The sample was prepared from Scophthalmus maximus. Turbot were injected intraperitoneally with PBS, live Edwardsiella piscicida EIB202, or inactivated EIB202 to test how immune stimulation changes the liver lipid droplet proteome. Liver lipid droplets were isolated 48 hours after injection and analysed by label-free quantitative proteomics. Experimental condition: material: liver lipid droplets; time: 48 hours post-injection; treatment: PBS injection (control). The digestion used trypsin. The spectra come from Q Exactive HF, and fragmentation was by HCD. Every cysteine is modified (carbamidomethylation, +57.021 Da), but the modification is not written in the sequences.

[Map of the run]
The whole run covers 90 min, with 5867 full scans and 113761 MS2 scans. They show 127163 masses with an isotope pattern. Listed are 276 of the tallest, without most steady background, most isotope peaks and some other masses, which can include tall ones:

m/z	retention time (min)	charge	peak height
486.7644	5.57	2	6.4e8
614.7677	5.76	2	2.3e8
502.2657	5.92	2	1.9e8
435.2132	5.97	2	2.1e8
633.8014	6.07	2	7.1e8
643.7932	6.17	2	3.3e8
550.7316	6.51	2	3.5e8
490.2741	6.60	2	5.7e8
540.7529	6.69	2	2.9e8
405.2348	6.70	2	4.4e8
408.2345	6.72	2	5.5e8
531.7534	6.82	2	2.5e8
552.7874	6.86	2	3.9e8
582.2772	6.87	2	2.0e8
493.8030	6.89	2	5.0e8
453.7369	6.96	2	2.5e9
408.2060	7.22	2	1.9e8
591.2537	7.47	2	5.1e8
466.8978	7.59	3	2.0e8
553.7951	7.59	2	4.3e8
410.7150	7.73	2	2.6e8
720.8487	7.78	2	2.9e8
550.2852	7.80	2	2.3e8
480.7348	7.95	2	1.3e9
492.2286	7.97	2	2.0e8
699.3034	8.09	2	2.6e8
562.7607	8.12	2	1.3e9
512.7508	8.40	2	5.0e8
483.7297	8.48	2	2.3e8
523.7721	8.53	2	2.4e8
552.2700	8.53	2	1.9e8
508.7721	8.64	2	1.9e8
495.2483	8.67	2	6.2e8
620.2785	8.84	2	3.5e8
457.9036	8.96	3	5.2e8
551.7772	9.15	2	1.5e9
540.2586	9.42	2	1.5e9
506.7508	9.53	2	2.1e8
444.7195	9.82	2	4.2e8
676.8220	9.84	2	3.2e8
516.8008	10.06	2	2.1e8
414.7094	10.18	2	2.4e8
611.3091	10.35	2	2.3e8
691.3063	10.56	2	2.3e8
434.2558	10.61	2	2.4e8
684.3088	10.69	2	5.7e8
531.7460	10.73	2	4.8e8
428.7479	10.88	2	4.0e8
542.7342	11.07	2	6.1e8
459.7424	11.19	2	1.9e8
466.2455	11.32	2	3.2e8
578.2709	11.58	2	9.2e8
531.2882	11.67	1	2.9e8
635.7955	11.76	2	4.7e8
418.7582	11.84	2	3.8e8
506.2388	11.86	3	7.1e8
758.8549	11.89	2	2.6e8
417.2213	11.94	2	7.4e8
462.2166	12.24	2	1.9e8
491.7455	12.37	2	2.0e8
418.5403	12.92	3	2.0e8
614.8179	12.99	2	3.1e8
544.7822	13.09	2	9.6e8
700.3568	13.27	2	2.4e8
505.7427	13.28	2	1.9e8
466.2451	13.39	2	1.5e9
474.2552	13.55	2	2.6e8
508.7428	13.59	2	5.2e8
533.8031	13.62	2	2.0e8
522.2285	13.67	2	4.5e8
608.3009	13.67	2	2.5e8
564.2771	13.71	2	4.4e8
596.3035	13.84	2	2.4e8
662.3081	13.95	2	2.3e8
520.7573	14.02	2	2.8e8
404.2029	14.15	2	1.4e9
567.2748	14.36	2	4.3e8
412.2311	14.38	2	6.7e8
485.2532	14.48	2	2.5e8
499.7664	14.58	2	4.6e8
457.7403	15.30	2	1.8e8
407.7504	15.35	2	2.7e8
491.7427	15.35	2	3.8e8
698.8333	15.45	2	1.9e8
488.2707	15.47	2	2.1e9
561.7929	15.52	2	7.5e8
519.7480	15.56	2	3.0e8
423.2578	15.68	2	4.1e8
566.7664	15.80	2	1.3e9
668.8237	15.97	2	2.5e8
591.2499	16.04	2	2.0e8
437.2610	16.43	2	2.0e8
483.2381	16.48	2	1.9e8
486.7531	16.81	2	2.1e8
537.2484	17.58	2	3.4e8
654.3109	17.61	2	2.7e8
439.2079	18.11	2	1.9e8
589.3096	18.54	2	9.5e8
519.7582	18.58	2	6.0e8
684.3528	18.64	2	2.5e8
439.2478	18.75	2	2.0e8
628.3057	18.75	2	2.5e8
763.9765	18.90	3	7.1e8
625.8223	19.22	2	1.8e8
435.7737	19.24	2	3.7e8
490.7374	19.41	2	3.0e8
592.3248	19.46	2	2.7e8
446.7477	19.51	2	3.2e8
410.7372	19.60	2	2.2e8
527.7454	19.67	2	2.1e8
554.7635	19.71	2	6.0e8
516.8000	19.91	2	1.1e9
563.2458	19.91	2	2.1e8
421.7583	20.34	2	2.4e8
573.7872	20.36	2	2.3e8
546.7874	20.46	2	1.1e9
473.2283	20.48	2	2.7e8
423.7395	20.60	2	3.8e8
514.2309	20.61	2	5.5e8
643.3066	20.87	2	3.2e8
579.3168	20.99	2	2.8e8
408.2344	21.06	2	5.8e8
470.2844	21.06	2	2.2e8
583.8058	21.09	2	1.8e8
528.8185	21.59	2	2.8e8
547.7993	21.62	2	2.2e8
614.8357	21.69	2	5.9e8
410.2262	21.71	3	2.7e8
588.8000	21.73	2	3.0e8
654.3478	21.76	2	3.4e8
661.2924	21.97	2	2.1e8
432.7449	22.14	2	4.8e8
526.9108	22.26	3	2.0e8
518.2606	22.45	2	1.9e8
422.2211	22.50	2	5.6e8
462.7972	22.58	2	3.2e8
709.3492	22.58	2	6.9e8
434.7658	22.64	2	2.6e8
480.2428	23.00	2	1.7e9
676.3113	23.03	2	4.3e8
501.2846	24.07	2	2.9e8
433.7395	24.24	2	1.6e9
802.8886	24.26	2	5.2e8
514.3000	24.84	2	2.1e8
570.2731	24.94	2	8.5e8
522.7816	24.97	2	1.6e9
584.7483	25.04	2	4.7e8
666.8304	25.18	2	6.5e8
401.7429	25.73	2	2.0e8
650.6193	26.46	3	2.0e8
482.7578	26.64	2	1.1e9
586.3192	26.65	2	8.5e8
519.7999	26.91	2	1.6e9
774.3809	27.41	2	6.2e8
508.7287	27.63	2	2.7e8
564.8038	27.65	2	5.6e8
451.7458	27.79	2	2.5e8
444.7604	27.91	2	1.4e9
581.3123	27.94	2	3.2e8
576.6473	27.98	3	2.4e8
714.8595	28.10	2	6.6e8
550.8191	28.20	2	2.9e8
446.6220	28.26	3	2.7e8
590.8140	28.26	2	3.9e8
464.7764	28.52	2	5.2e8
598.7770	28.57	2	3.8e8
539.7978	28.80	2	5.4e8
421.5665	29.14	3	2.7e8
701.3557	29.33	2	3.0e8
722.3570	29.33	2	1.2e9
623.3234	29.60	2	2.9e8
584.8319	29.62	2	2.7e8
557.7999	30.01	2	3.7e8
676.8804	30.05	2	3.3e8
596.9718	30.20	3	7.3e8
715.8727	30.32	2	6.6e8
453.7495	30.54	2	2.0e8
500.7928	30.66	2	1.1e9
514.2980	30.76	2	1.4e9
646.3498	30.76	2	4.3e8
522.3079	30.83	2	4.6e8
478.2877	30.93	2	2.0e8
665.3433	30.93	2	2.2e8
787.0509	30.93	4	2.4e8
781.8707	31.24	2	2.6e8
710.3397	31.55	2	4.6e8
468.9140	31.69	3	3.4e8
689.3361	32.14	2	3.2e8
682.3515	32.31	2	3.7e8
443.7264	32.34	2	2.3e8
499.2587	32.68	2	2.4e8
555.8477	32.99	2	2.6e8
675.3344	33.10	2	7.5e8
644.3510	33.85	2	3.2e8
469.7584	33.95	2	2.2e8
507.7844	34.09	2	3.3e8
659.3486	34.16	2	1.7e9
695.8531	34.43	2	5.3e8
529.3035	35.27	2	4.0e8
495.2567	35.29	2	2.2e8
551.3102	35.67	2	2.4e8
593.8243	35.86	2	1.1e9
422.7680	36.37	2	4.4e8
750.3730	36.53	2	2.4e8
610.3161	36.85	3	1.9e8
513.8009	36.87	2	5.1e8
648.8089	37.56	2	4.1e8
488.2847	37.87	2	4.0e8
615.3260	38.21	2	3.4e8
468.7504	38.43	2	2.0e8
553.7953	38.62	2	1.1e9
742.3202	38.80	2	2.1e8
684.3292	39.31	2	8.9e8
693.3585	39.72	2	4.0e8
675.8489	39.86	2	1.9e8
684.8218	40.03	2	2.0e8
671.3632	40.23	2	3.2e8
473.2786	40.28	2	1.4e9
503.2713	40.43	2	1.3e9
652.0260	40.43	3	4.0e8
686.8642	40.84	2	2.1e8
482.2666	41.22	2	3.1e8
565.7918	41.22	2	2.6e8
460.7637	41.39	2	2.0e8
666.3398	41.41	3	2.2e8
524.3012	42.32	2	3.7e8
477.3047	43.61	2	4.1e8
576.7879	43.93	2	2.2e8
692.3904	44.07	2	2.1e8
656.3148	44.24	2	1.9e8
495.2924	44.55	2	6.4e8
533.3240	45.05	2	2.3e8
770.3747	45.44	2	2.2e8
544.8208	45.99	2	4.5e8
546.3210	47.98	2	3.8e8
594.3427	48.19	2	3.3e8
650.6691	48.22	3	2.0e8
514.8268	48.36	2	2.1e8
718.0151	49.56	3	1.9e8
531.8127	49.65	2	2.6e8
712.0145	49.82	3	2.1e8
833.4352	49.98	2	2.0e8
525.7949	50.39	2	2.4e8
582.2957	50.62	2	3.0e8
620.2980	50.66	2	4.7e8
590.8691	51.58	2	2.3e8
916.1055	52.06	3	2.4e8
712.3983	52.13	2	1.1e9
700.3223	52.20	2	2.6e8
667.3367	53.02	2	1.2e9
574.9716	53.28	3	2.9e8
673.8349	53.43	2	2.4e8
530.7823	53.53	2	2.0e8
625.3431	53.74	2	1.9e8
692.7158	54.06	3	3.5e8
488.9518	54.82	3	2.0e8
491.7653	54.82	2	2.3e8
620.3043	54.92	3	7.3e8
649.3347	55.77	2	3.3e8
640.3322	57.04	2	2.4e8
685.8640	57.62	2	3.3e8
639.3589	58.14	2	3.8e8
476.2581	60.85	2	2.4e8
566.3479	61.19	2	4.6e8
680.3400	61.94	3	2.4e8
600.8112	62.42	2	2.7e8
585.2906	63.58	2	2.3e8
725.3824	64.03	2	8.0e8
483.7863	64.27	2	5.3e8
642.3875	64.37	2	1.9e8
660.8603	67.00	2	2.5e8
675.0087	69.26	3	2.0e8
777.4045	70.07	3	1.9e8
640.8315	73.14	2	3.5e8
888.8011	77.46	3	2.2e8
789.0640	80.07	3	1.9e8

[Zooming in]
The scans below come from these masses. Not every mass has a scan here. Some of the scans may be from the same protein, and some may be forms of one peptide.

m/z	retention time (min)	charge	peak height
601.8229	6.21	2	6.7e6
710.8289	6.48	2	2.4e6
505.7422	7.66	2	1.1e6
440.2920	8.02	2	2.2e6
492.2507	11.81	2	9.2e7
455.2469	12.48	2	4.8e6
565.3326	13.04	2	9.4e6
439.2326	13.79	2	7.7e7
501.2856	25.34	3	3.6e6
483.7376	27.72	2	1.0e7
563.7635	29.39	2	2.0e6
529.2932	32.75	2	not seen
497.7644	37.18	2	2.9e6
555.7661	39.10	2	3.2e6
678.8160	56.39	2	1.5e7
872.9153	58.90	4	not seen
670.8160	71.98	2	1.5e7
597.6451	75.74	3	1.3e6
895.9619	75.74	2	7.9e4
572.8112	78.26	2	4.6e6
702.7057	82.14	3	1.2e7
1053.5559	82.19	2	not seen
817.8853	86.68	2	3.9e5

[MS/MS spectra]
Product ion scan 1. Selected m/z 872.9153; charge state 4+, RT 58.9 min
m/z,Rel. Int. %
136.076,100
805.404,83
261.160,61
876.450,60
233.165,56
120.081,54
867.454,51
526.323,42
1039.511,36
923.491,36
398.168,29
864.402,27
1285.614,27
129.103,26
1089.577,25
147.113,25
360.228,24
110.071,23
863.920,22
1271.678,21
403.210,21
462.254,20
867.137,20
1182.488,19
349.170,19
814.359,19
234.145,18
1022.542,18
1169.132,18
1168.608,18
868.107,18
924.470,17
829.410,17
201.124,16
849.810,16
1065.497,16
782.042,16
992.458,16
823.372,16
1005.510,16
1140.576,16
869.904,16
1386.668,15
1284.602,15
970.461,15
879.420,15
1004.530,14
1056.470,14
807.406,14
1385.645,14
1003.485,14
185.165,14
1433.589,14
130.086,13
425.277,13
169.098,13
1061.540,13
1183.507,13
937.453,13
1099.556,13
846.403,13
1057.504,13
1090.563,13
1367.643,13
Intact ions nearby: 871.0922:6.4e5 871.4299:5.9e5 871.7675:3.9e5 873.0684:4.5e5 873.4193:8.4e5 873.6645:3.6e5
Rank 1: IFVVDSVSGQHCNPSEFTVTGSTYAPEGEVFK
Confidence in the match: 90%
Source protein: Calcium-transporting ATPase (si:dkey-28b4.8, A0A2U9BQC5)
Fragment assignments: 147.113 y(1) +K, 805.404 y(7), 403.210 y(7)²⁺, 876.450 y(8) +A, 1039.511 y(9) +Y, 1140.576 y(10) +T, 1284.602 y(12) +GS, 1385.645 y(13) +T, 261.160 b(2) +IF, 360.228 b(3) +V, 129.103 y(1)-H2O, 130.086 y(1)-NH3, 1367.643 y(13)-H2O, 869.904 b(16)-H2O²⁺, 233.165 a(2), 169.098 AP internal, 201.124 TV internal, 110.071 imm(H), 120.081 imm(F), 136.076 imm(Y)

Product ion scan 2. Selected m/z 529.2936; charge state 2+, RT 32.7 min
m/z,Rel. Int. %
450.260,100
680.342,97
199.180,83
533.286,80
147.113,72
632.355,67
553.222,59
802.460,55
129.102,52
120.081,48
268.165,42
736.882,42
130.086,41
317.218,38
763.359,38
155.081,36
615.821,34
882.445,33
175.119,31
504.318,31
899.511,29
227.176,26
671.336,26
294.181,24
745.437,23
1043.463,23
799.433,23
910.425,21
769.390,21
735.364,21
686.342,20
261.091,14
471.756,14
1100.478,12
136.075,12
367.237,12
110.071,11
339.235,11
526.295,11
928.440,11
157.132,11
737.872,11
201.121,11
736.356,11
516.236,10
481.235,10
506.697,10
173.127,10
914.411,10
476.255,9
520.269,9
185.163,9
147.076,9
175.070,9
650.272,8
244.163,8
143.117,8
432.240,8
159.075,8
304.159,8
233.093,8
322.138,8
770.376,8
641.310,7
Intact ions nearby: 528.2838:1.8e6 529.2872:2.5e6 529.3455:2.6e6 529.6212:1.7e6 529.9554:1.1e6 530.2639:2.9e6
Rank 1: ASPGLVGAVMR
Confidence in the match: 99%
Source protein: Calcium-transporting ATPase (si:dkey-28b4.8, A0A2U9BQC5)
Fragment assignments: 175.119 y(1) +R, 533.286 y(5), 632.355 y(6) +V, 745.437 y(7) +L, 802.460 y(8) +G, 899.511 y(9) +P, 450.260 y(9)²⁺, 159.075 b(2) +AS, 268.165 PGL internal

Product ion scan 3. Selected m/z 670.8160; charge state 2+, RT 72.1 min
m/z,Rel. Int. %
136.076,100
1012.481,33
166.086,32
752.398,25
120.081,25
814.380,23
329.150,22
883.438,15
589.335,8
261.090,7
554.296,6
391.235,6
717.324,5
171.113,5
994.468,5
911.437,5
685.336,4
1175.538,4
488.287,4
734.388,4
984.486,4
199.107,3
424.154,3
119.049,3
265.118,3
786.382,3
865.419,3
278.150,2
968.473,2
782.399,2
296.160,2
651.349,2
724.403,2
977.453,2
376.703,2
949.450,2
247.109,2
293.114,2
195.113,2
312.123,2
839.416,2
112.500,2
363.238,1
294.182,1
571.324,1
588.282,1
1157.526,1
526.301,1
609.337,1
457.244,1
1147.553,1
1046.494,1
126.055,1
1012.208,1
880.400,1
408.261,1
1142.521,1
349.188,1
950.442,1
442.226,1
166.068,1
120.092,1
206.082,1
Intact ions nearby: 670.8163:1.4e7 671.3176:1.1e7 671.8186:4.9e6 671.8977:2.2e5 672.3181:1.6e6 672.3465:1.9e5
Rank 1: TPPPPVYMEYF
Confidence in the match: 98%
Source protein: Putative lysosome membrane protein 2 (SMAX5B_013777, A0A2U9CGW8)
Fragment assignments: 166.086 y(1) +F, 329.150 y(2) +Y, 1142.521 y(9), 199.107 b(2) +TP, 296.160 b(3) +P, 589.335 b(6) +PPV, 752.398 b(7) +Y, 883.438 b(8) +M, 1012.481 b(9) +E, 1175.538 b(10) +Y, 278.150 b(3)-H2O, 571.324 b(6)-H2O, 734.388 b(7)-H2O, 865.419 b(8)-H2O, 994.468 b(9)-H2O, 1157.526 b(10)-H2O, 171.113 a(2), 724.403 a(7), 984.486 a(9), 1147.553 a(10), 195.113 PP internal, 261.090 ME internal, 265.118 EY-CO internal, 293.114 EY internal, 294.182 PPV internal, 391.235 PPPV internal, 424.154 YME internal, 457.244 PPVY internal, 488.287 PPPPV internal, 554.296 PPPVY internal, 588.282 PPVYM internal, 651.349 PPPPVY internal, 685.336 PPPVYM internal, 717.324 PPVYME internal, 120.081 imm(F), 136.076 imm(Y)

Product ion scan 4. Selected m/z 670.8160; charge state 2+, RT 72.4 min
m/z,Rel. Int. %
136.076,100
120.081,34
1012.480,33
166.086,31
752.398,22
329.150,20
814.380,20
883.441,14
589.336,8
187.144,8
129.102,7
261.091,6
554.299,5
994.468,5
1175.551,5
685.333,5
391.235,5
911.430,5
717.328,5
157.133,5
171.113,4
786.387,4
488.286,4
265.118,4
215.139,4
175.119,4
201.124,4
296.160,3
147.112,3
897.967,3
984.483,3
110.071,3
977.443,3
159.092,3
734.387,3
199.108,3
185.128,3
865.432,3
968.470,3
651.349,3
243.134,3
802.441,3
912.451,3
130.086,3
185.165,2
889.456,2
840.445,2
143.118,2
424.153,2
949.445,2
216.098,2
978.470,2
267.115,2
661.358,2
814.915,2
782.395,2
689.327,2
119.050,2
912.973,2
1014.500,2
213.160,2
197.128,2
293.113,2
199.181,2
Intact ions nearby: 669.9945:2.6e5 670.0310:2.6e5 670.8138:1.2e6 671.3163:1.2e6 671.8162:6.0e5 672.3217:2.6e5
Same precursor as scan 3 and at about the same time. Recurring here: scan 3's b(3), b(6), b(7), b(8), b(9), b(10), y(1) and y(2).
Rank 1: TPPPPVYMEYF
Confidence in the match: 99%
Source protein: Putative lysosome membrane protein 2 (SMAX5B_013777, A0A2U9CGW8)
Fragment assignments: 166.086 y(1) +F, 329.150 y(2) +Y, 199.108 b(2) +TP, 296.160 b(3) +P, 589.336 b(6) +PPV, 752.398 b(7) +Y, 883.441 b(8) +M, 1012.480 b(9) +E, 1175.551 b(10) +Y, 734.387 b(7)-H2O, 865.432 b(8)-H2O, 994.468 b(9)-H2O, 171.113 a(2), 984.483 a(9), 197.128 PV internal, 261.091 ME internal, 265.118 EY-CO internal, 293.113 EY internal, 391.235 PPPV internal, 424.153 YME internal, 488.286 PPPPV internal, 554.299 PPPVY internal, 651.349 PPPPVY internal, 685.333 PPPVYM internal, 717.328 PPVYME internal, 120.081 imm(F), 136.076 imm(Y)

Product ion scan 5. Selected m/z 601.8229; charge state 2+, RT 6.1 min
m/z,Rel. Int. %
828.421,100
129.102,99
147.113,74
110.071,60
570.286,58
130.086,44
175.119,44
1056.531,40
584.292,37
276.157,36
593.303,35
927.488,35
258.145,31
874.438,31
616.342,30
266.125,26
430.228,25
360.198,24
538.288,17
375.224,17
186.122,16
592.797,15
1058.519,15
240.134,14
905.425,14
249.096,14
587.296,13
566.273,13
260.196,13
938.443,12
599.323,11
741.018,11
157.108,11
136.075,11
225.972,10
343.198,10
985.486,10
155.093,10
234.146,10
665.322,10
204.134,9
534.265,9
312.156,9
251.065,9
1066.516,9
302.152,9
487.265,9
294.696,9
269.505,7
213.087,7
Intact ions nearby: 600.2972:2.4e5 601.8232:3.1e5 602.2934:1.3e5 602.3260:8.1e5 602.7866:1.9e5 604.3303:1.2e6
Rank 1: RISATSPDVEK
Confidence in the match: 90%
Source protein: Putative lysosome membrane protein 2 (SMAX5B_013777, A0A2U9CGW8)
Fragment assignments: 147.113 y(1) +K, 276.157 y(2) +E, 375.224 y(3) +V, 616.342 b(6), 828.421 b(8) +PD, 927.488 b(9) +V, 1056.531 b(10) +E, 129.102 y(1)-H2O, 130.086 y(1)-NH3, 258.145 y(2)-H2O, 593.303 precursor-NH3²⁺, 213.087 PD internal, 312.156 PDV internal

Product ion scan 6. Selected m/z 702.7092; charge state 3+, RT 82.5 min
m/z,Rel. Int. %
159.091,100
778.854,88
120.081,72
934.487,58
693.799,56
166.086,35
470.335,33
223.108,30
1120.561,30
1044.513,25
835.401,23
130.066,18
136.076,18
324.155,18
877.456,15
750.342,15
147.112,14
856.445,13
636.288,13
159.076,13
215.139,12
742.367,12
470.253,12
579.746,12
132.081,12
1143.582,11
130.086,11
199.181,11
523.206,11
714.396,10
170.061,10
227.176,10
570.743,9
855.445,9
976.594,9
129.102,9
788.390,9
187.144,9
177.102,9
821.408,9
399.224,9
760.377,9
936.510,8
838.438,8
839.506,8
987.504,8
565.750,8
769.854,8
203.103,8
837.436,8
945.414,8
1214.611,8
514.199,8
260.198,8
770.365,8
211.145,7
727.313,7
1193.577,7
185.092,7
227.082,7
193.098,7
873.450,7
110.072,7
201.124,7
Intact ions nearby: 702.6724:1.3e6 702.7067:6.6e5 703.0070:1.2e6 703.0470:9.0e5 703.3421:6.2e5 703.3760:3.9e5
Rank 1: TTLTVDELLWGYEDPLLK
Confidence in the match: 99%
Source protein: Putative lysosome membrane protein 2 (SMAX5B_013777, A0A2U9CGW8)
Fragment assignments: 147.112 y(1) +K, 260.198 y(2) +L, 187.144 y(3)²⁺ +L, 470.335 y(4) +P, 714.396 y(6) +ED, 877.456 y(7) +Y, 934.487 y(8) +G, 1120.561 y(9) +W, 203.103 b(2) +TT, 760.377 b(7), 873.450 b(8) +L, 129.102 y(1)-H2O, 130.086 y(1)-NH3, 185.092 b(2)-H2O, 399.224 b(4)-H2O, 742.367 b(7)-H2O, 855.445 b(8)-H2O, 136.076 imm(Y), 159.091 imm(W)

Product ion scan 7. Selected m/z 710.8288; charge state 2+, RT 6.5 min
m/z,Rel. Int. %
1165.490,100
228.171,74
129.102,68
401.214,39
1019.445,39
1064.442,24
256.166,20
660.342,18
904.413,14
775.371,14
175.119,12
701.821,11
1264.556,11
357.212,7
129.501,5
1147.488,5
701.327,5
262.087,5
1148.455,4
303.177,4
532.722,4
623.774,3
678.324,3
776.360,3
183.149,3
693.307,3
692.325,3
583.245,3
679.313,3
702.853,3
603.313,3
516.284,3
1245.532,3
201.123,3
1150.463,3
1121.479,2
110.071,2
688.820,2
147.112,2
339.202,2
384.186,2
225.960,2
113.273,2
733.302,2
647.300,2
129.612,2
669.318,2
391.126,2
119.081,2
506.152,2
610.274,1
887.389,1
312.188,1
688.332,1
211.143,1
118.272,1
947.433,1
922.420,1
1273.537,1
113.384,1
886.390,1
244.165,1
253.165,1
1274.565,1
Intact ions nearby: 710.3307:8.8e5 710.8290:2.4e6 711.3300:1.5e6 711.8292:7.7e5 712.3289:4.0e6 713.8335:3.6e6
Rank 1: IRDEMASTDPER at M+1
Confidence in the match: 55%
Source protein: Calcium-transporting ATPase (si:dkey-28b4.8, A0A2U9BQC5), if the peptide is right
Fragment assignments: 175.119 y(1) +R, 401.214 y(3) +PE, 775.371 y(7), 1150.463 y(10) +DEM, 904.413 b(8), 1019.445 b(9) +D, 1245.532 b(11) +PE, 384.186 y(3)-NH3, 253.165 b(2)-NH3, 887.389 b(8)-NH3, 701.327 precursor-H2O²⁺, 701.821 precursor-NH3²⁺

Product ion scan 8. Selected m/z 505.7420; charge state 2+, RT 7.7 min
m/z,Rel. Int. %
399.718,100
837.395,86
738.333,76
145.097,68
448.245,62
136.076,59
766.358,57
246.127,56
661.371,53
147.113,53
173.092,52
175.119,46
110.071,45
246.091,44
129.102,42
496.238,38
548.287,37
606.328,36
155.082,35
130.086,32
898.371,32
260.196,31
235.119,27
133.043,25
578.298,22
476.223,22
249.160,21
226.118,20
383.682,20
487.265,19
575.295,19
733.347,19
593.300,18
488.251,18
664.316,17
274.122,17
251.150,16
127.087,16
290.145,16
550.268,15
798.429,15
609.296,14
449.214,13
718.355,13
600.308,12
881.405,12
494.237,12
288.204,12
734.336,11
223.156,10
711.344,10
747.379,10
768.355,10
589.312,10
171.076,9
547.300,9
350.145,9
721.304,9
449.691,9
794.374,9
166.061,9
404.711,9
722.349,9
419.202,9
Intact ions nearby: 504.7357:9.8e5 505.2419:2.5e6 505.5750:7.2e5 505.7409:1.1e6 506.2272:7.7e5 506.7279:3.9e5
Rank 1: ATACCSVIK at M+1
Confidence in the match: 90%
Source protein: Calcium-transporting ATPase (si:dkey-28b4.8, A0A2U9BQC5)
Fragment assignments: 147.113 y(1) +K, 260.196 y(2) +I, 606.328 y(5) +CSV, 766.358 y(6) +C, 383.682 y(6)²⁺, 837.395 y(7) +A, 419.202 y(7)²⁺, 173.092 b(2) +AT, 129.102 y(1)-H2O, 130.086 y(1)-NH3, 155.082 b(2)-H2O, 226.118 b(3)-H2O, 145.097 a(2), 496.238 precursor-H2O²⁺, 133.043 imm(C(cam))

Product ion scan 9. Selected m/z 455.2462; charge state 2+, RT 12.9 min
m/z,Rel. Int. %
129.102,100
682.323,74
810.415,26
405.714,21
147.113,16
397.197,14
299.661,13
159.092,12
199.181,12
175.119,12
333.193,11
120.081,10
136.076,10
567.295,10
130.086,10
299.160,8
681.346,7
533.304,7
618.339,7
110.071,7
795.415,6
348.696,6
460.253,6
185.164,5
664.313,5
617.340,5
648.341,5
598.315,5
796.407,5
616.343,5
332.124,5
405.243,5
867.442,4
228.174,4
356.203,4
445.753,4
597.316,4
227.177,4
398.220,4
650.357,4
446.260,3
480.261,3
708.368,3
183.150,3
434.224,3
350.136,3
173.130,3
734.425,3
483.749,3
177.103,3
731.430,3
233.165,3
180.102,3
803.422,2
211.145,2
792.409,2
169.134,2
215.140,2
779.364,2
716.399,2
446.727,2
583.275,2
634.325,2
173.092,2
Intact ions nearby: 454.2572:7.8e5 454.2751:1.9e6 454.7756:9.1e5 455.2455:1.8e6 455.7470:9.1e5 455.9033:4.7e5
Rank 1: VKDSFWK
Confidence in the match: 99%
Source protein: Putative lysosome membrane protein 2 (SMAX5B_013777, A0A2U9CGW8)
Fragment assignments: 147.113 y(1) +K, 333.193 y(2) +W, 480.261 y(3) +F, 567.295 y(4) +S, 682.323 y(5) +D, 810.415 y(6) +K, 405.714 y(6)²⁺, 228.174 b(2) +VK, 129.102 y(1)-H2O, 130.086 y(1)-NH3, 664.313 y(5)-H2O, 792.409 y(6)-H2O, 397.197 y(6)-NH3²⁺, 211.145 b(2)-NH3, 446.727 precursor-NH3²⁺, 332.124 DSF-H2O internal, 350.136 DSF internal, 120.081 imm(F), 159.092 imm(W)

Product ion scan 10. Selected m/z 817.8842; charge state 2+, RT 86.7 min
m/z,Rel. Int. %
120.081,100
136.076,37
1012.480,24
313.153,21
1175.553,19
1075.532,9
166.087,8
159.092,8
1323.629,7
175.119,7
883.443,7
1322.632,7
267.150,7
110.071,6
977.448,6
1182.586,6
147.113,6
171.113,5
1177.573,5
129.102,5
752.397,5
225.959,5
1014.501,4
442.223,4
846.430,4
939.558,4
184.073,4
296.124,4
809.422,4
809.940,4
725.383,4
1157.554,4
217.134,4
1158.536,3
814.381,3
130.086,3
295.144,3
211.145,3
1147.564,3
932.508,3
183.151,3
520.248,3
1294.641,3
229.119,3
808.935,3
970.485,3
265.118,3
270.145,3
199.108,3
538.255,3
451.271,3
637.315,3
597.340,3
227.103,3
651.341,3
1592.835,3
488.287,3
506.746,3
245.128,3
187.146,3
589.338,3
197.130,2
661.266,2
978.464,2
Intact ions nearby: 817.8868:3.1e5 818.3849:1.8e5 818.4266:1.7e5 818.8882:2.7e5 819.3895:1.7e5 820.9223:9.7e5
Against scan 3, the neutral mass is about 294.14 Da heavier. Recurring here: scan 3's b(2), b(6), b(7), b(8), b(9), b(10) and y(1).
Rank 1: TPPPPVYMEYFFF
Confidence in the match: 99%
Source protein: Putative lysosome membrane protein 2 (SMAX5B_013777, A0A2U9CGW8)
Fragment assignments: 166.087 y(1) +F, 313.153 y(2) +F, 199.108 b(2) +TP, 589.338 b(6), 752.397 b(7) +Y, 883.443 b(8) +M, 1012.480 b(9) +E, 1175.553 b(10) +Y, 1322.632 b(11) +F, 295.144 y(2)-H2O, 1157.554 b(10)-H2O, 171.113 a(2), 197.130 PV internal, 488.287 PPPPV internal, 120.081 imm(F), 136.076 imm(Y), 1323.629 b(11) iso1

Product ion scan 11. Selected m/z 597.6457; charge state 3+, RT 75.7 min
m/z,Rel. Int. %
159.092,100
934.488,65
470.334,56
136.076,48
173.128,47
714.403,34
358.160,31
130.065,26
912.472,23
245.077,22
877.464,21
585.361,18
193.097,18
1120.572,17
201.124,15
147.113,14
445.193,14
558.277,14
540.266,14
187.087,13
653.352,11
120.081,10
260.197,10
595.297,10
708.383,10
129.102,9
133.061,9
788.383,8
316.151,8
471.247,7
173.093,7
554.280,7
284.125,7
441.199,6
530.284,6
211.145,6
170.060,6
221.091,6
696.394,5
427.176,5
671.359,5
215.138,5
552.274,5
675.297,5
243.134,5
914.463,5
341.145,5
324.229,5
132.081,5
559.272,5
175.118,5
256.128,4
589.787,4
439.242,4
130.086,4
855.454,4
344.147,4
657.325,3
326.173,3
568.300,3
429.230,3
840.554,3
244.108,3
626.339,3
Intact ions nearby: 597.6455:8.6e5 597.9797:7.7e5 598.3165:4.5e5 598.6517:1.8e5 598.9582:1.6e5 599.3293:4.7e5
Against scan 6, the neutral mass is about 315.19 Da lighter. Shared peaks include that scan's y(1), y(2), y(4), y(6), y(7), y(8) and y(9). Shifted by that mass: that scan's b(7) to 445.193 (b(4) here).
Rank 1: TVDELLWGYEDPLLK
Confidence in the match: 99%
Source protein: Putative lysosome membrane protein 2 (SMAX5B_013777, A0A2U9CGW8)
Fragment assignments: 147.113 y(1) +K, 260.197 y(2) +L, 470.334 y(4) +PL, 585.361 y(5) +D, 714.403 y(6) +E, 877.464 y(7) +Y, 934.488 y(8) +G, 1120.572 y(9) +W, 201.124 b(2) +TV, 316.151 b(3) +D, 445.193 b(4) +E, 558.277 b(5) +L, 671.359 b(6) +L, 914.463 b(8) +WG, 129.102 y(1)-H2O, 130.086 y(1)-NH3, 696.394 y(6)-H2O, 552.274 y(9)-NH3²⁺, 540.266 b(5)-H2O, 653.352 b(6)-H2O, 173.128 a(2), 530.284 a(5), 193.097 GY-CO internal, 211.145 PL internal, 215.138 EL-CO internal, 221.091 GY internal, 243.134 EL internal, 244.108 WG internal, 245.077 DE internal, 324.229 PLL internal, 326.173 DPL internal, 344.147 VDE internal, 358.160 DEL internal, 471.247 DELL internal, 136.076 imm(Y), 159.092 imm(W)

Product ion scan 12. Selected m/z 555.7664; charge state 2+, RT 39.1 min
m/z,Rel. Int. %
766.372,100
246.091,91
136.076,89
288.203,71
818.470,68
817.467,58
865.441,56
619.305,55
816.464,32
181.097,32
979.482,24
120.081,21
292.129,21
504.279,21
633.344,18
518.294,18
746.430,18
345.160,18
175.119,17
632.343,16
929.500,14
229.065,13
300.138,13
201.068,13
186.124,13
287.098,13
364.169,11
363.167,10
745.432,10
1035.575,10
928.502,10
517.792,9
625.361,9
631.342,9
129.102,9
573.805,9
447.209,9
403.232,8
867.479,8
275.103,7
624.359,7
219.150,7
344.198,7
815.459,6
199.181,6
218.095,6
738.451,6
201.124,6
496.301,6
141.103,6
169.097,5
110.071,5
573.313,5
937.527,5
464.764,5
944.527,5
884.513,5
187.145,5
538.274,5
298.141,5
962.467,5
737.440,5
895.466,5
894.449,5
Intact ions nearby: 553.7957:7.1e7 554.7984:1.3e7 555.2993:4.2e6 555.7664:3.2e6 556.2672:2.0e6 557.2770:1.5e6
Rank 1: MNVFDTDLR
Confidence in the match: 99%
Source protein: Calcium-transporting ATPase (si:dkey-28b4.8, A0A2U9BQC5)
Fragment assignments: 175.119 y(1) +R, 288.203 y(2) +L, 403.232 y(3) +D, 504.279 y(4) +T, 619.305 y(5) +D, 766.372 y(6) +F, 865.441 y(7) +V, 979.482 y(8) +N, 246.091 b(2) +MN, 345.160 b(3) +V, 962.467 y(8)-NH3, 229.065 b(2)-NH3, 218.095 a(2), 120.081 imm(F)

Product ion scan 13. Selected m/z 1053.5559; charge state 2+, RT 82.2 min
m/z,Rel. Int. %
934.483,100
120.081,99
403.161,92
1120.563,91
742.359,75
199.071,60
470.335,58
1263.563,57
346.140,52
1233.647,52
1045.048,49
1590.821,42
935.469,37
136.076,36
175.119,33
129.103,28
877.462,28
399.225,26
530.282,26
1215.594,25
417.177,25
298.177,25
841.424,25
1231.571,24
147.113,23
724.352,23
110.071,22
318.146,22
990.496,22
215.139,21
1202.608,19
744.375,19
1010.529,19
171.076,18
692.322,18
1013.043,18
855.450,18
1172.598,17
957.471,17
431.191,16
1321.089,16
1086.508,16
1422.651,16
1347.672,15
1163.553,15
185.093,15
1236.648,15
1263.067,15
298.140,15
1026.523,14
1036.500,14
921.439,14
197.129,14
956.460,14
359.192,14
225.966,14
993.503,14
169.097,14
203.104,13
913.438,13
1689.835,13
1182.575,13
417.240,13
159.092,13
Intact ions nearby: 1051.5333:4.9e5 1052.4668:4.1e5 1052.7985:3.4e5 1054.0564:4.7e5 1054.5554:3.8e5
Same neutral mass as scan 6, in a different charge state and at about the same time. Recurring here: that scan's b(2), y(1), y(4), y(7), y(8) and y(9).
Rank 1: TTLTVDELLWGYEDPLLK
Confidence in the match: 99%
Source protein: Putative lysosome membrane protein 2 (SMAX5B_013777, A0A2U9CGW8)
Fragment assignments: 147.113 y(1) +K, 470.335 y(4) +PLL, 877.462 y(7) +YED, 934.483 y(8) +G, 1120.563 y(9) +W, 1233.647 y(10) +L, 1590.821 y(13) +DEL, 203.104 b(2) +TT, 417.240 b(4) +LT, 1172.598 b(10), 129.103 y(1)-H2O, 185.093 b(2)-H2O, 298.177 b(3)-H2O, 399.225 b(4)-H2O, 742.359 b(7)-H2O, 855.450 b(8)-H2O, 1045.048 precursor-NH3²⁺, 136.076 imm(Y), 159.092 imm(W)

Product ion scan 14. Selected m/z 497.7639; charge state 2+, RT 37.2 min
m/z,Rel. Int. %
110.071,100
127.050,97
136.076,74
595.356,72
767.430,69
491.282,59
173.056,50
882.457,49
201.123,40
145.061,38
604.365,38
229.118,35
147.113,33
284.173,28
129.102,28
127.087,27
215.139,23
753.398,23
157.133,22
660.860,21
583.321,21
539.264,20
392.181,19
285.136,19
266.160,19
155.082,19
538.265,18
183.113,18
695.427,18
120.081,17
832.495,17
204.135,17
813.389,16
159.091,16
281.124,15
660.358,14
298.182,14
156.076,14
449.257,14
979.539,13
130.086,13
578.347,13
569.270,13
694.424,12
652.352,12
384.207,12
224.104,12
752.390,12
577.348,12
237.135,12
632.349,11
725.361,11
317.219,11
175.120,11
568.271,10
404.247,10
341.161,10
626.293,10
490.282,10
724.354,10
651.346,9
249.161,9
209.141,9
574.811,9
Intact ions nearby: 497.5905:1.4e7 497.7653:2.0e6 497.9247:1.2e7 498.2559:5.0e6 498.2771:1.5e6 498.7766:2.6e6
Rank 1: ELTLEFSR
Confidence in the match: 90%
Source protein: Calcium-transporting ATPase (si:dkey-28b4.8, A0A2U9BQC5)
Fragment assignments: 175.120 y(1) +R, 538.265 y(4) +EFS, 651.346 y(5) +L, 752.390 y(6) +T, 215.139 a(2), 120.081 imm(F)

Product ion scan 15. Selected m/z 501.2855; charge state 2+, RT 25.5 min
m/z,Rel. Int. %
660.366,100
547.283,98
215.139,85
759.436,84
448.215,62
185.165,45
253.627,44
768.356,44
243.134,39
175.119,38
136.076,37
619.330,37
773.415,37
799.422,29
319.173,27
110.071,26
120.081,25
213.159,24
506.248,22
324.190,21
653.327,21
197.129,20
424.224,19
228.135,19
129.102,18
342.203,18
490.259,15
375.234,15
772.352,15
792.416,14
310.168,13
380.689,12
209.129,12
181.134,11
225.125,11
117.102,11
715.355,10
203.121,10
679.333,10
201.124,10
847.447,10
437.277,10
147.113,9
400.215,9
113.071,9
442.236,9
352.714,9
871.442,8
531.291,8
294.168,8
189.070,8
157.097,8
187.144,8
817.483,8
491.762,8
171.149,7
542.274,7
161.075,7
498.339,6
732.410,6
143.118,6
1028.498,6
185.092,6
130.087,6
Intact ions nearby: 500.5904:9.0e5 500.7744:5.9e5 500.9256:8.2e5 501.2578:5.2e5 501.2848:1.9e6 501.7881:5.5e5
Rank 1: EIVLVEGSR
Confidence in the match: 99%
Source protein: Putative lysosome membrane protein 2 (SMAX5B_013777, A0A2U9CGW8)
Fragment assignments: 175.119 y(1) +R, 319.173 y(3) +GS, 448.215 y(4) +E, 547.283 y(5) +V, 660.366 y(6) +L, 759.436 y(7) +V, 243.134 b(2) +EI, 342.203 b(3) +V, 225.125 b(2)-H2O, 324.190 b(3)-H2O, 437.277 b(4)-H2O, 215.139 a(2), 185.165 IV-CO internal, 213.159 IV internal
Probably co-isolated: HRPDLIDYDSLR [z=3] - 294.168 b(2), 375.234 y(3), 490.259 y(4), 506.248 b(4), 619.330 b(5), 653.327 y(5), 732.410 b(6), 768.356 y(6), 847.447 b(7)

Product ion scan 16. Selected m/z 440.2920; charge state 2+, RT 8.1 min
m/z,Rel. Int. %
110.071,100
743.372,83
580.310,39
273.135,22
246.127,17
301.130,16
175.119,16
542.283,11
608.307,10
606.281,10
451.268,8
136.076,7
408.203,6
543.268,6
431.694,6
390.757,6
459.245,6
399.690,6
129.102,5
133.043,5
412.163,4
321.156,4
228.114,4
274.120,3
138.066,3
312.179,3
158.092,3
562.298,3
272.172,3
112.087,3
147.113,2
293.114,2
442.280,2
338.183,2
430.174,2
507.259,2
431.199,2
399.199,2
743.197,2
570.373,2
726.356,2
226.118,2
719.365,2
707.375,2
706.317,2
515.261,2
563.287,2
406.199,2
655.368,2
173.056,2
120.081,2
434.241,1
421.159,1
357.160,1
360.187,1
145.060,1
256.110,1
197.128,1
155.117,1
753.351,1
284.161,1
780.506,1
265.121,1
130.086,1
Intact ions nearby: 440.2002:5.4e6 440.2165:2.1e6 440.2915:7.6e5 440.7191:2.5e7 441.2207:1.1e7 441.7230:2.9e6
Rank 1: VPLKPAVR
Confidence in the match: 75%
Source protein: Calcium-transporting ATPase (si:dkey-28b4.8, A0A2U9BQC5), if the peptide is right
Fragment assignments: 175.119 y(1) +R, 442.280 y(4) +PAV, 570.373 y(5) +K, 780.506 y(7) +PL, 390.757 y(7)²⁺, 197.128 b(2) +VP, 158.092 y(1)-NH3, 112.087 imm(R-NH3)

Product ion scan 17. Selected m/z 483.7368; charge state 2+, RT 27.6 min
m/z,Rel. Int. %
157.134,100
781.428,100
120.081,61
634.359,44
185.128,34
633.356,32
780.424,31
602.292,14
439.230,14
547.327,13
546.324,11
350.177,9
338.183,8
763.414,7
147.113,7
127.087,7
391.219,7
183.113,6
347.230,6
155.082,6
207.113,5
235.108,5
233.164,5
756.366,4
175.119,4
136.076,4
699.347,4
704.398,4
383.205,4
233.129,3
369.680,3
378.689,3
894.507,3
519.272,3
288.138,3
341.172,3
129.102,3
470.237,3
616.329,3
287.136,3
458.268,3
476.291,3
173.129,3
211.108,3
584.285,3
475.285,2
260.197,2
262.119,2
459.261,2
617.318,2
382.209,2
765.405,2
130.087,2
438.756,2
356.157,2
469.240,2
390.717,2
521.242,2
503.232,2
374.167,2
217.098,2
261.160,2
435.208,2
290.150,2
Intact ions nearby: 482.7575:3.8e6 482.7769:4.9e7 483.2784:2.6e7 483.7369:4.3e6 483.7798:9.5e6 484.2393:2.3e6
Rank 1: [Gln->pyro-Glu]-QVGPYTYR
Confidence in the match: 90%
Source protein: Putative lysosome membrane protein 2 (SMAX5B_013777, A0A2U9CGW8)
Fragment assignments: 175.119 y(1) +R, 338.183 y(2) +Y, 439.230 y(3) +T, 602.292 y(4) +Y, 699.347 y(5) +P, 350.177 y(5)²⁺, 756.366 y(6) +G, 378.689 y(6)²⁺, 211.108 b(2) +[Gln->pyro-Glu]-QV, 584.285 y(4)-H2O, 341.172 y(5)-H2O²⁺, 369.680 y(6)-H2O²⁺, 183.113 a(2), 136.076 imm(Y)
Probably co-isolated: ALFSAQSIK [z=2] - 147.113 y(1), 185.128 b(2), 260.197 y(2), 347.230 y(3), 475.285 y(4), 546.324 y(5), 633.356 y(6), 780.424 y(7)

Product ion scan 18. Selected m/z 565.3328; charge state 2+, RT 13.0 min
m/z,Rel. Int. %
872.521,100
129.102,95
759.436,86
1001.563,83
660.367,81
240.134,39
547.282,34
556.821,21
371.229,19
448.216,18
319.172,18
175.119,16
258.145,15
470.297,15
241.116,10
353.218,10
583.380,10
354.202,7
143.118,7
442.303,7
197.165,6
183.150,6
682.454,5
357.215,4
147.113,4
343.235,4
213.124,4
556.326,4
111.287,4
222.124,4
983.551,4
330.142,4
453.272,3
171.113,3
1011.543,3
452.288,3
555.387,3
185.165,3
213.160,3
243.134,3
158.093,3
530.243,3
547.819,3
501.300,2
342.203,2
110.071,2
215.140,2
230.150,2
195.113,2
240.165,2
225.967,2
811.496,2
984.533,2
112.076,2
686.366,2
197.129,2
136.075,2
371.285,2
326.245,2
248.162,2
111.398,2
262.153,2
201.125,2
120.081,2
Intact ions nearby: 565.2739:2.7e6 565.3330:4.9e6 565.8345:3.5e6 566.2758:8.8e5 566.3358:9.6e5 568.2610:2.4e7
Compared with scan 15, the neutral mass is about 128.09 Da heavier. Shared peaks include that scan's y(1), y(3), y(4), y(5), y(6) and y(7). Shifted by that mass: that scan's b(2) to 371.229 (b(3) here), b(3) to 470.297 (b(4) here).
Rank 1: KEIVLVEGSR
Confidence in the match: 99%
Source protein: Putative lysosome membrane protein 2 (SMAX5B_013777, A0A2U9CGW8)
Fragment assignments: 175.119 y(1) +R, 262.153 y(2) +S, 319.172 y(3) +G, 448.216 y(4) +E, 547.282 y(5) +V, 660.367 y(6) +L, 759.436 y(7) +V, 872.521 y(8) +I, 1001.563 y(9) +E, 258.145 b(2) +KE, 371.229 b(3) +I, 470.297 b(4) +V, 583.380 b(5) +L, 682.454 b(6) +V, 811.496 b(7) +E, 158.093 y(1)-NH3, 983.551 y(9)-H2O, 984.533 y(9)-NH3, 240.134 b(2)-H2O, 241.116 b(2)-NH3, 353.218 b(3)-H2O, 354.202 b(3)-NH3, 452.288 b(4)-H2O, 453.272 b(4)-NH3, 230.150 a(2), 343.235 a(3), 442.303 a(4), 555.387 a(5), 556.326 precursor-H2O²⁺, 556.821 precursor-NH3²⁺, 185.165 IV-CO internal, 213.160 IV internal, 215.140 EI-CO internal, 243.134 EI internal, 326.245 IVL internal, 342.203 EIV internal

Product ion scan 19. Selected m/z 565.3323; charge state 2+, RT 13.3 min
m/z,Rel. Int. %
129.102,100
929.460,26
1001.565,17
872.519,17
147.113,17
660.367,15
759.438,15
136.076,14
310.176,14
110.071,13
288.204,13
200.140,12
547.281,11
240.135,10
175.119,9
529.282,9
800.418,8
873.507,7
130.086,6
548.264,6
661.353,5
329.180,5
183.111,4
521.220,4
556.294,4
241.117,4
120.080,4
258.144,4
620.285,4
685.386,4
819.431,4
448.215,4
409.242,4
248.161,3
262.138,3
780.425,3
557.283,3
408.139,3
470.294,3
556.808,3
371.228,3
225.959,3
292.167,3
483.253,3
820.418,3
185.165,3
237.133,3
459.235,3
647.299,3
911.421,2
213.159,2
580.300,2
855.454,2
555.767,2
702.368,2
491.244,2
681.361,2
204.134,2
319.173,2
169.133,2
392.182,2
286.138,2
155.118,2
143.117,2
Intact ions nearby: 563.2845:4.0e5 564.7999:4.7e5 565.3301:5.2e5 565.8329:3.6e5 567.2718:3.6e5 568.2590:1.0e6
Same precursor as scan 18 and at about the same time. Shared peaks include scan 18's y(1), y(3), y(4), y(5), y(6), y(7), y(8) and y(9).
Rank 1: KEIVLVEGSR
Confidence in the match: 99%
Source protein: Putative lysosome membrane protein 2 (SMAX5B_013777, A0A2U9CGW8)
Fragment assignments: 175.119 y(1) +R, 319.173 y(3) +GS, 448.215 y(4) +E, 547.281 y(5) +V, 660.367 y(6) +L, 759.438 y(7) +V, 872.519 y(8) +I, 1001.565 y(9) +E, 258.144 b(2) +KE, 371.228 b(3) +I, 470.294 b(4) +V, 240.135 b(2)-H2O, 241.117 b(2)-NH3, 286.138 VEG internal

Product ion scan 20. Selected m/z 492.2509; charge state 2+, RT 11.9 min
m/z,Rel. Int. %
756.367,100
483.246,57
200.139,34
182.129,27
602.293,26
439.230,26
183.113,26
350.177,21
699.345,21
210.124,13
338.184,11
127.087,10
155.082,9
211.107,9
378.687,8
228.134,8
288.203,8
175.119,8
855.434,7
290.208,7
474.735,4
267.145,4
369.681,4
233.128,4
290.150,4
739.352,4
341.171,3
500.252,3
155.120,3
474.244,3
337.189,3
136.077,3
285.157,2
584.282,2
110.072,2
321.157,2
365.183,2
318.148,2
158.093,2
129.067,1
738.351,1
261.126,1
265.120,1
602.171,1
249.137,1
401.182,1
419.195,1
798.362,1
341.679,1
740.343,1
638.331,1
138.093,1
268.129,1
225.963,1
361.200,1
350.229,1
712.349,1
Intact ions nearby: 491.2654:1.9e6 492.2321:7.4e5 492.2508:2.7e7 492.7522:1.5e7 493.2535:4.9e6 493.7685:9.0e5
Against scan 17, the neutral mass is about 17.03 Da heavier. Shared peaks include that scan's y(1), y(2), y(3), y(4), y(5), y(5)²⁺, y(6) and y(6)²⁺. Moved by the same mass: scan 17's b(2) to 228.134.
Rank 1: QVGPYTYR
Confidence in the match: 99%
Source protein: Putative lysosome membrane protein 2 (SMAX5B_013777, A0A2U9CGW8)
Fragment assignments: 175.119 y(1) +R, 338.184 y(2) +Y, 439.230 y(3) +T, 602.293 y(4) +Y, 699.345 y(5) +P, 350.177 y(5)²⁺, 756.367 y(6) +G, 378.687 y(6)²⁺, 855.434 y(7) +V, 228.134 b(2) +QV, 285.157 b(3) +G, 158.093 y(1)-NH3, 321.157 y(2)-NH3, 584.282 y(4)-H2O, 341.171 y(5)-H2O²⁺, 738.351 y(6)-H2O, 369.681 y(6)-H2O²⁺, 210.124 b(2)-H2O, 211.107 b(2)-NH3, 267.145 b(3)-H2O, 268.129 b(3)-NH3, 365.183 b(4)-NH3, 200.139 a(2), 483.246 precursor-H2O²⁺, 127.087 GP-CO internal, 155.082 GP internal, 265.120 YT internal, 318.148 GPY internal, 419.195 GPYT internal, 136.077 imm(Y)

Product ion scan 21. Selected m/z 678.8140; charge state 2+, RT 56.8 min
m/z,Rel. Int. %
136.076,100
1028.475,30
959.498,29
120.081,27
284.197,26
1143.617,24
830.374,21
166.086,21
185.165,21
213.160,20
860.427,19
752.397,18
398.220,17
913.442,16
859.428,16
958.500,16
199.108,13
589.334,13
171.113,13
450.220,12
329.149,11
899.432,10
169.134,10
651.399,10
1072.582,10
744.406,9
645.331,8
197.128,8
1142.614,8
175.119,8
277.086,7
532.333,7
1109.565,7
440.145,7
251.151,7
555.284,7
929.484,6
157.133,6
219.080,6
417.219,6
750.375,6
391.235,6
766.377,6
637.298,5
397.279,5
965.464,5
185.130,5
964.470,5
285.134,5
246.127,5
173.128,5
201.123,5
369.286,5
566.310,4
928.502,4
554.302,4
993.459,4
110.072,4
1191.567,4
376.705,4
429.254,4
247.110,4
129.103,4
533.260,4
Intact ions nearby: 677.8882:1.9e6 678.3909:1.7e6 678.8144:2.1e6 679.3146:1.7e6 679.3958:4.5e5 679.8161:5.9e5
Compared with scan 3, the neutral mass is about 16.00 Da heavier. The peaks in common include that scan's b(2), b(6), b(7), y(1) and y(2). Moved by the same mass: that scan's b(8) to 899.432, b(9) to 1028.475.
Rank 1: TPPPPVYM[Oxidation]EYF
Confidence in the match: 99%
Source protein: Putative lysosome membrane protein 2 (SMAX5B_013777, A0A2U9CGW8)
Fragment assignments: 166.086 y(1) +F, 329.149 y(2) +Y, 199.108 b(2) +TP, 589.334 b(6), 752.397 b(7) +Y, 899.432 b(8) +M[Oxidation], 1028.475 b(9) +E, 1191.567 y(10)-CH4SO, 171.113 a(2), 391.235 PPPV internal, 120.081 imm(F), 136.076 imm(Y)

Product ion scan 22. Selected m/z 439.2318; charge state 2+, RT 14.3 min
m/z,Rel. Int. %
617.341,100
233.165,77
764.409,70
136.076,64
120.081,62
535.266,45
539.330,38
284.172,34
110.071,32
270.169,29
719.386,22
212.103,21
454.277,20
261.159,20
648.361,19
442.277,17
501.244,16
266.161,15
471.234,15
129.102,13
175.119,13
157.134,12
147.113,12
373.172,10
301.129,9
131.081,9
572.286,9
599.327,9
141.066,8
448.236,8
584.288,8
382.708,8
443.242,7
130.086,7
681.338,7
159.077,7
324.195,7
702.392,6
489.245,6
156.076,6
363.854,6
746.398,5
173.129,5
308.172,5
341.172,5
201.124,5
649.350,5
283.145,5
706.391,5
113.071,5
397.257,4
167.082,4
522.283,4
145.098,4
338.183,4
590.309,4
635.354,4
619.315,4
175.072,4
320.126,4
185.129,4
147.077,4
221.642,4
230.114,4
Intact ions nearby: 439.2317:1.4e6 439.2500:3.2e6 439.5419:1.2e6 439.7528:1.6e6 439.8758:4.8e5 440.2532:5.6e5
Rank 1: GTALSICR
Confidence in the match: 65%
Source protein: Calcium-transporting ATPase (si:dkey-28b4.8, A0A2U9BQC5), if the peptide is right
Fragment assignments: 175.119 y(1) +R, 448.236 y(3) +IC, 535.266 y(4) +S, 719.386 y(6) +AL, 159.077 b(2) +GT, 230.114 b(3) +A, 141.066 b(2)-H2O, 212.103 b(3)-H2O, 131.081 a(2)
Probably co-isolated: IFYGIHK [z=2] - 147.113 y(1), 261.159 b(2), 284.172 y(2), 397.257 y(3), 454.277 y(4), 617.341 y(5), 764.409 y(6)

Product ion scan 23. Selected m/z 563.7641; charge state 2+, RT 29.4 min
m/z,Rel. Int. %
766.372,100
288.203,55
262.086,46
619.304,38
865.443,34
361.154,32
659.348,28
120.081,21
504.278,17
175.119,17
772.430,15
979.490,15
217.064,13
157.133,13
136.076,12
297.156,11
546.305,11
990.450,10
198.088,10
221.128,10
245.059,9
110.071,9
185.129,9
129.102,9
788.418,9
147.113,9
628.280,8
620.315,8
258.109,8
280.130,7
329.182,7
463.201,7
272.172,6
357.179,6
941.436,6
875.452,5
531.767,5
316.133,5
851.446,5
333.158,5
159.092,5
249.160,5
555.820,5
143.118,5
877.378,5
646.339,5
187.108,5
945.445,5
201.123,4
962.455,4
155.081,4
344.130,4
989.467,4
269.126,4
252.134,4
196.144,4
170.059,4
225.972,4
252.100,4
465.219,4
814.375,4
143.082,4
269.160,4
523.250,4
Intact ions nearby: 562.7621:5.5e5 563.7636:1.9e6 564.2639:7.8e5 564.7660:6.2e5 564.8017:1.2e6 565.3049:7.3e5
Against scan 12, the neutral mass is about 16.00 Da heavier. Recurring here: that scan's y(1), y(2), y(4), y(5), y(6), y(7) and y(8). Moved by the same mass: that scan's b(2) to 262.086, b(3) to 361.154.
Rank 1: M[Oxidation]NVFDTDLR
Confidence in the match: 99%
Source protein: Calcium-transporting ATPase (si:dkey-28b4.8, A0A2U9BQC5)
Fragment assignments: 175.119 y(1) +R, 288.203 y(2) +L, 504.278 y(4) +TD, 619.304 y(5) +D, 766.372 y(6) +F, 865.443 y(7) +V, 979.490 y(8) +N, 262.086 b(2) +M[Oxidation]N, 361.154 b(3) +V, 962.455 y(8)-NH3, 198.088 b(2)-CH4SO, 245.059 b(2)-NH3, 297.156 b(3)-CH4SO, 344.130 b(3)-NH3, 333.158 a(3), 531.767 precursor-CH4SO²⁺, 120.081 imm(F)

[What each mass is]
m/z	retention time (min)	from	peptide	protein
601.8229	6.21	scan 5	RISATSPDVEK	Putative lysosome membrane protein 2 (A0A2U9CGW8)
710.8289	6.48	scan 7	IRDEMASTDPER at M+1 (uncertain)	si:dkey-28b4.8, if the peptide is right
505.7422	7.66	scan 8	ATACCSVIK at M+1	si:dkey-28b4.8
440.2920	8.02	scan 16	VPLKPAVR (uncertain)	si:dkey-28b4.8, if the peptide is right
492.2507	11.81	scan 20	QVGPYTYR	Putative lysosome membrane protein 2 (A0A2U9CGW8)
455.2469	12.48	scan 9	VKDSFWK	Putative lysosome membrane protein 2 (A0A2U9CGW8)
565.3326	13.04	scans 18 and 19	KEIVLVEGSR	Putative lysosome membrane protein 2 (A0A2U9CGW8)
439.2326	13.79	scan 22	GTALSICR (uncertain)	si:dkey-28b4.8, if the peptide is right
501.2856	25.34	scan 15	EIVLVEGSR	Putative lysosome membrane protein 2 (A0A2U9CGW8)
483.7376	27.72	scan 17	[Gln->pyro-Glu]-QVGPYTYR	Putative lysosome membrane protein 2 (A0A2U9CGW8)
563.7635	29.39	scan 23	M[Oxidation]NVFDTDLR	si:dkey-28b4.8
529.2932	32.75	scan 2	ASPGLVGAVMR	si:dkey-28b4.8
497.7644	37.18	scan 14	ELTLEFSR	si:dkey-28b4.8
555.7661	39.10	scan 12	MNVFDTDLR	si:dkey-28b4.8
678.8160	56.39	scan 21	TPPPPVYM[Oxidation]EYF	Putative lysosome membrane protein 2 (A0A2U9CGW8)
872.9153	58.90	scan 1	IFVVDSVSGQHCNPSEFTVTGSTYAPEGEVFK	si:dkey-28b4.8
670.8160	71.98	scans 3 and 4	TPPPPVYMEYF	Putative lysosome membrane protein 2 (A0A2U9CGW8)
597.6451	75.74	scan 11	TVDELLWGYEDPLLK	Putative lysosome membrane protein 2 (A0A2U9CGW8)
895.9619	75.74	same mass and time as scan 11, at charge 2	TVDELLWGYEDPLLK	Putative lysosome membrane protein 2 (A0A2U9CGW8)
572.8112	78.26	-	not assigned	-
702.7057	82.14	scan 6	TTLTVDELLWGYEDPLLK	Putative lysosome membrane protein 2 (A0A2U9CGW8)
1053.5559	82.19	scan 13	TTLTVDELLWGYEDPLLK	Putative lysosome membrane protein 2 (A0A2U9CGW8)
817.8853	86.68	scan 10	TPPPPVYMEYFFF	Putative lysosome membrane protein 2 (A0A2U9CGW8)

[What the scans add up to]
- Scans 1, 2, 8, 12, 14 and 23: 5 peptides of Calcium-transporting ATPase (si:dkey-28b4.8, A0A2U9BQC5). These scans cover residues 366-397, 452-460, 468-476, 482-489 and 1017-1027 of its 1064 residues. Scans 7, 16 and 22 may belong here too.
- Scans 3, 4, 5, 6, 9, 10, 11, 13, 15, 17, 18, 19, 20 and 21: 9 peptides of Putative lysosome membrane protein 2 (SMAX5B_013777, A0A2U9CGW8). These scans cover residues 91-100, 107-119, 137-144, 199-205 and 222-250 of its 570 residues.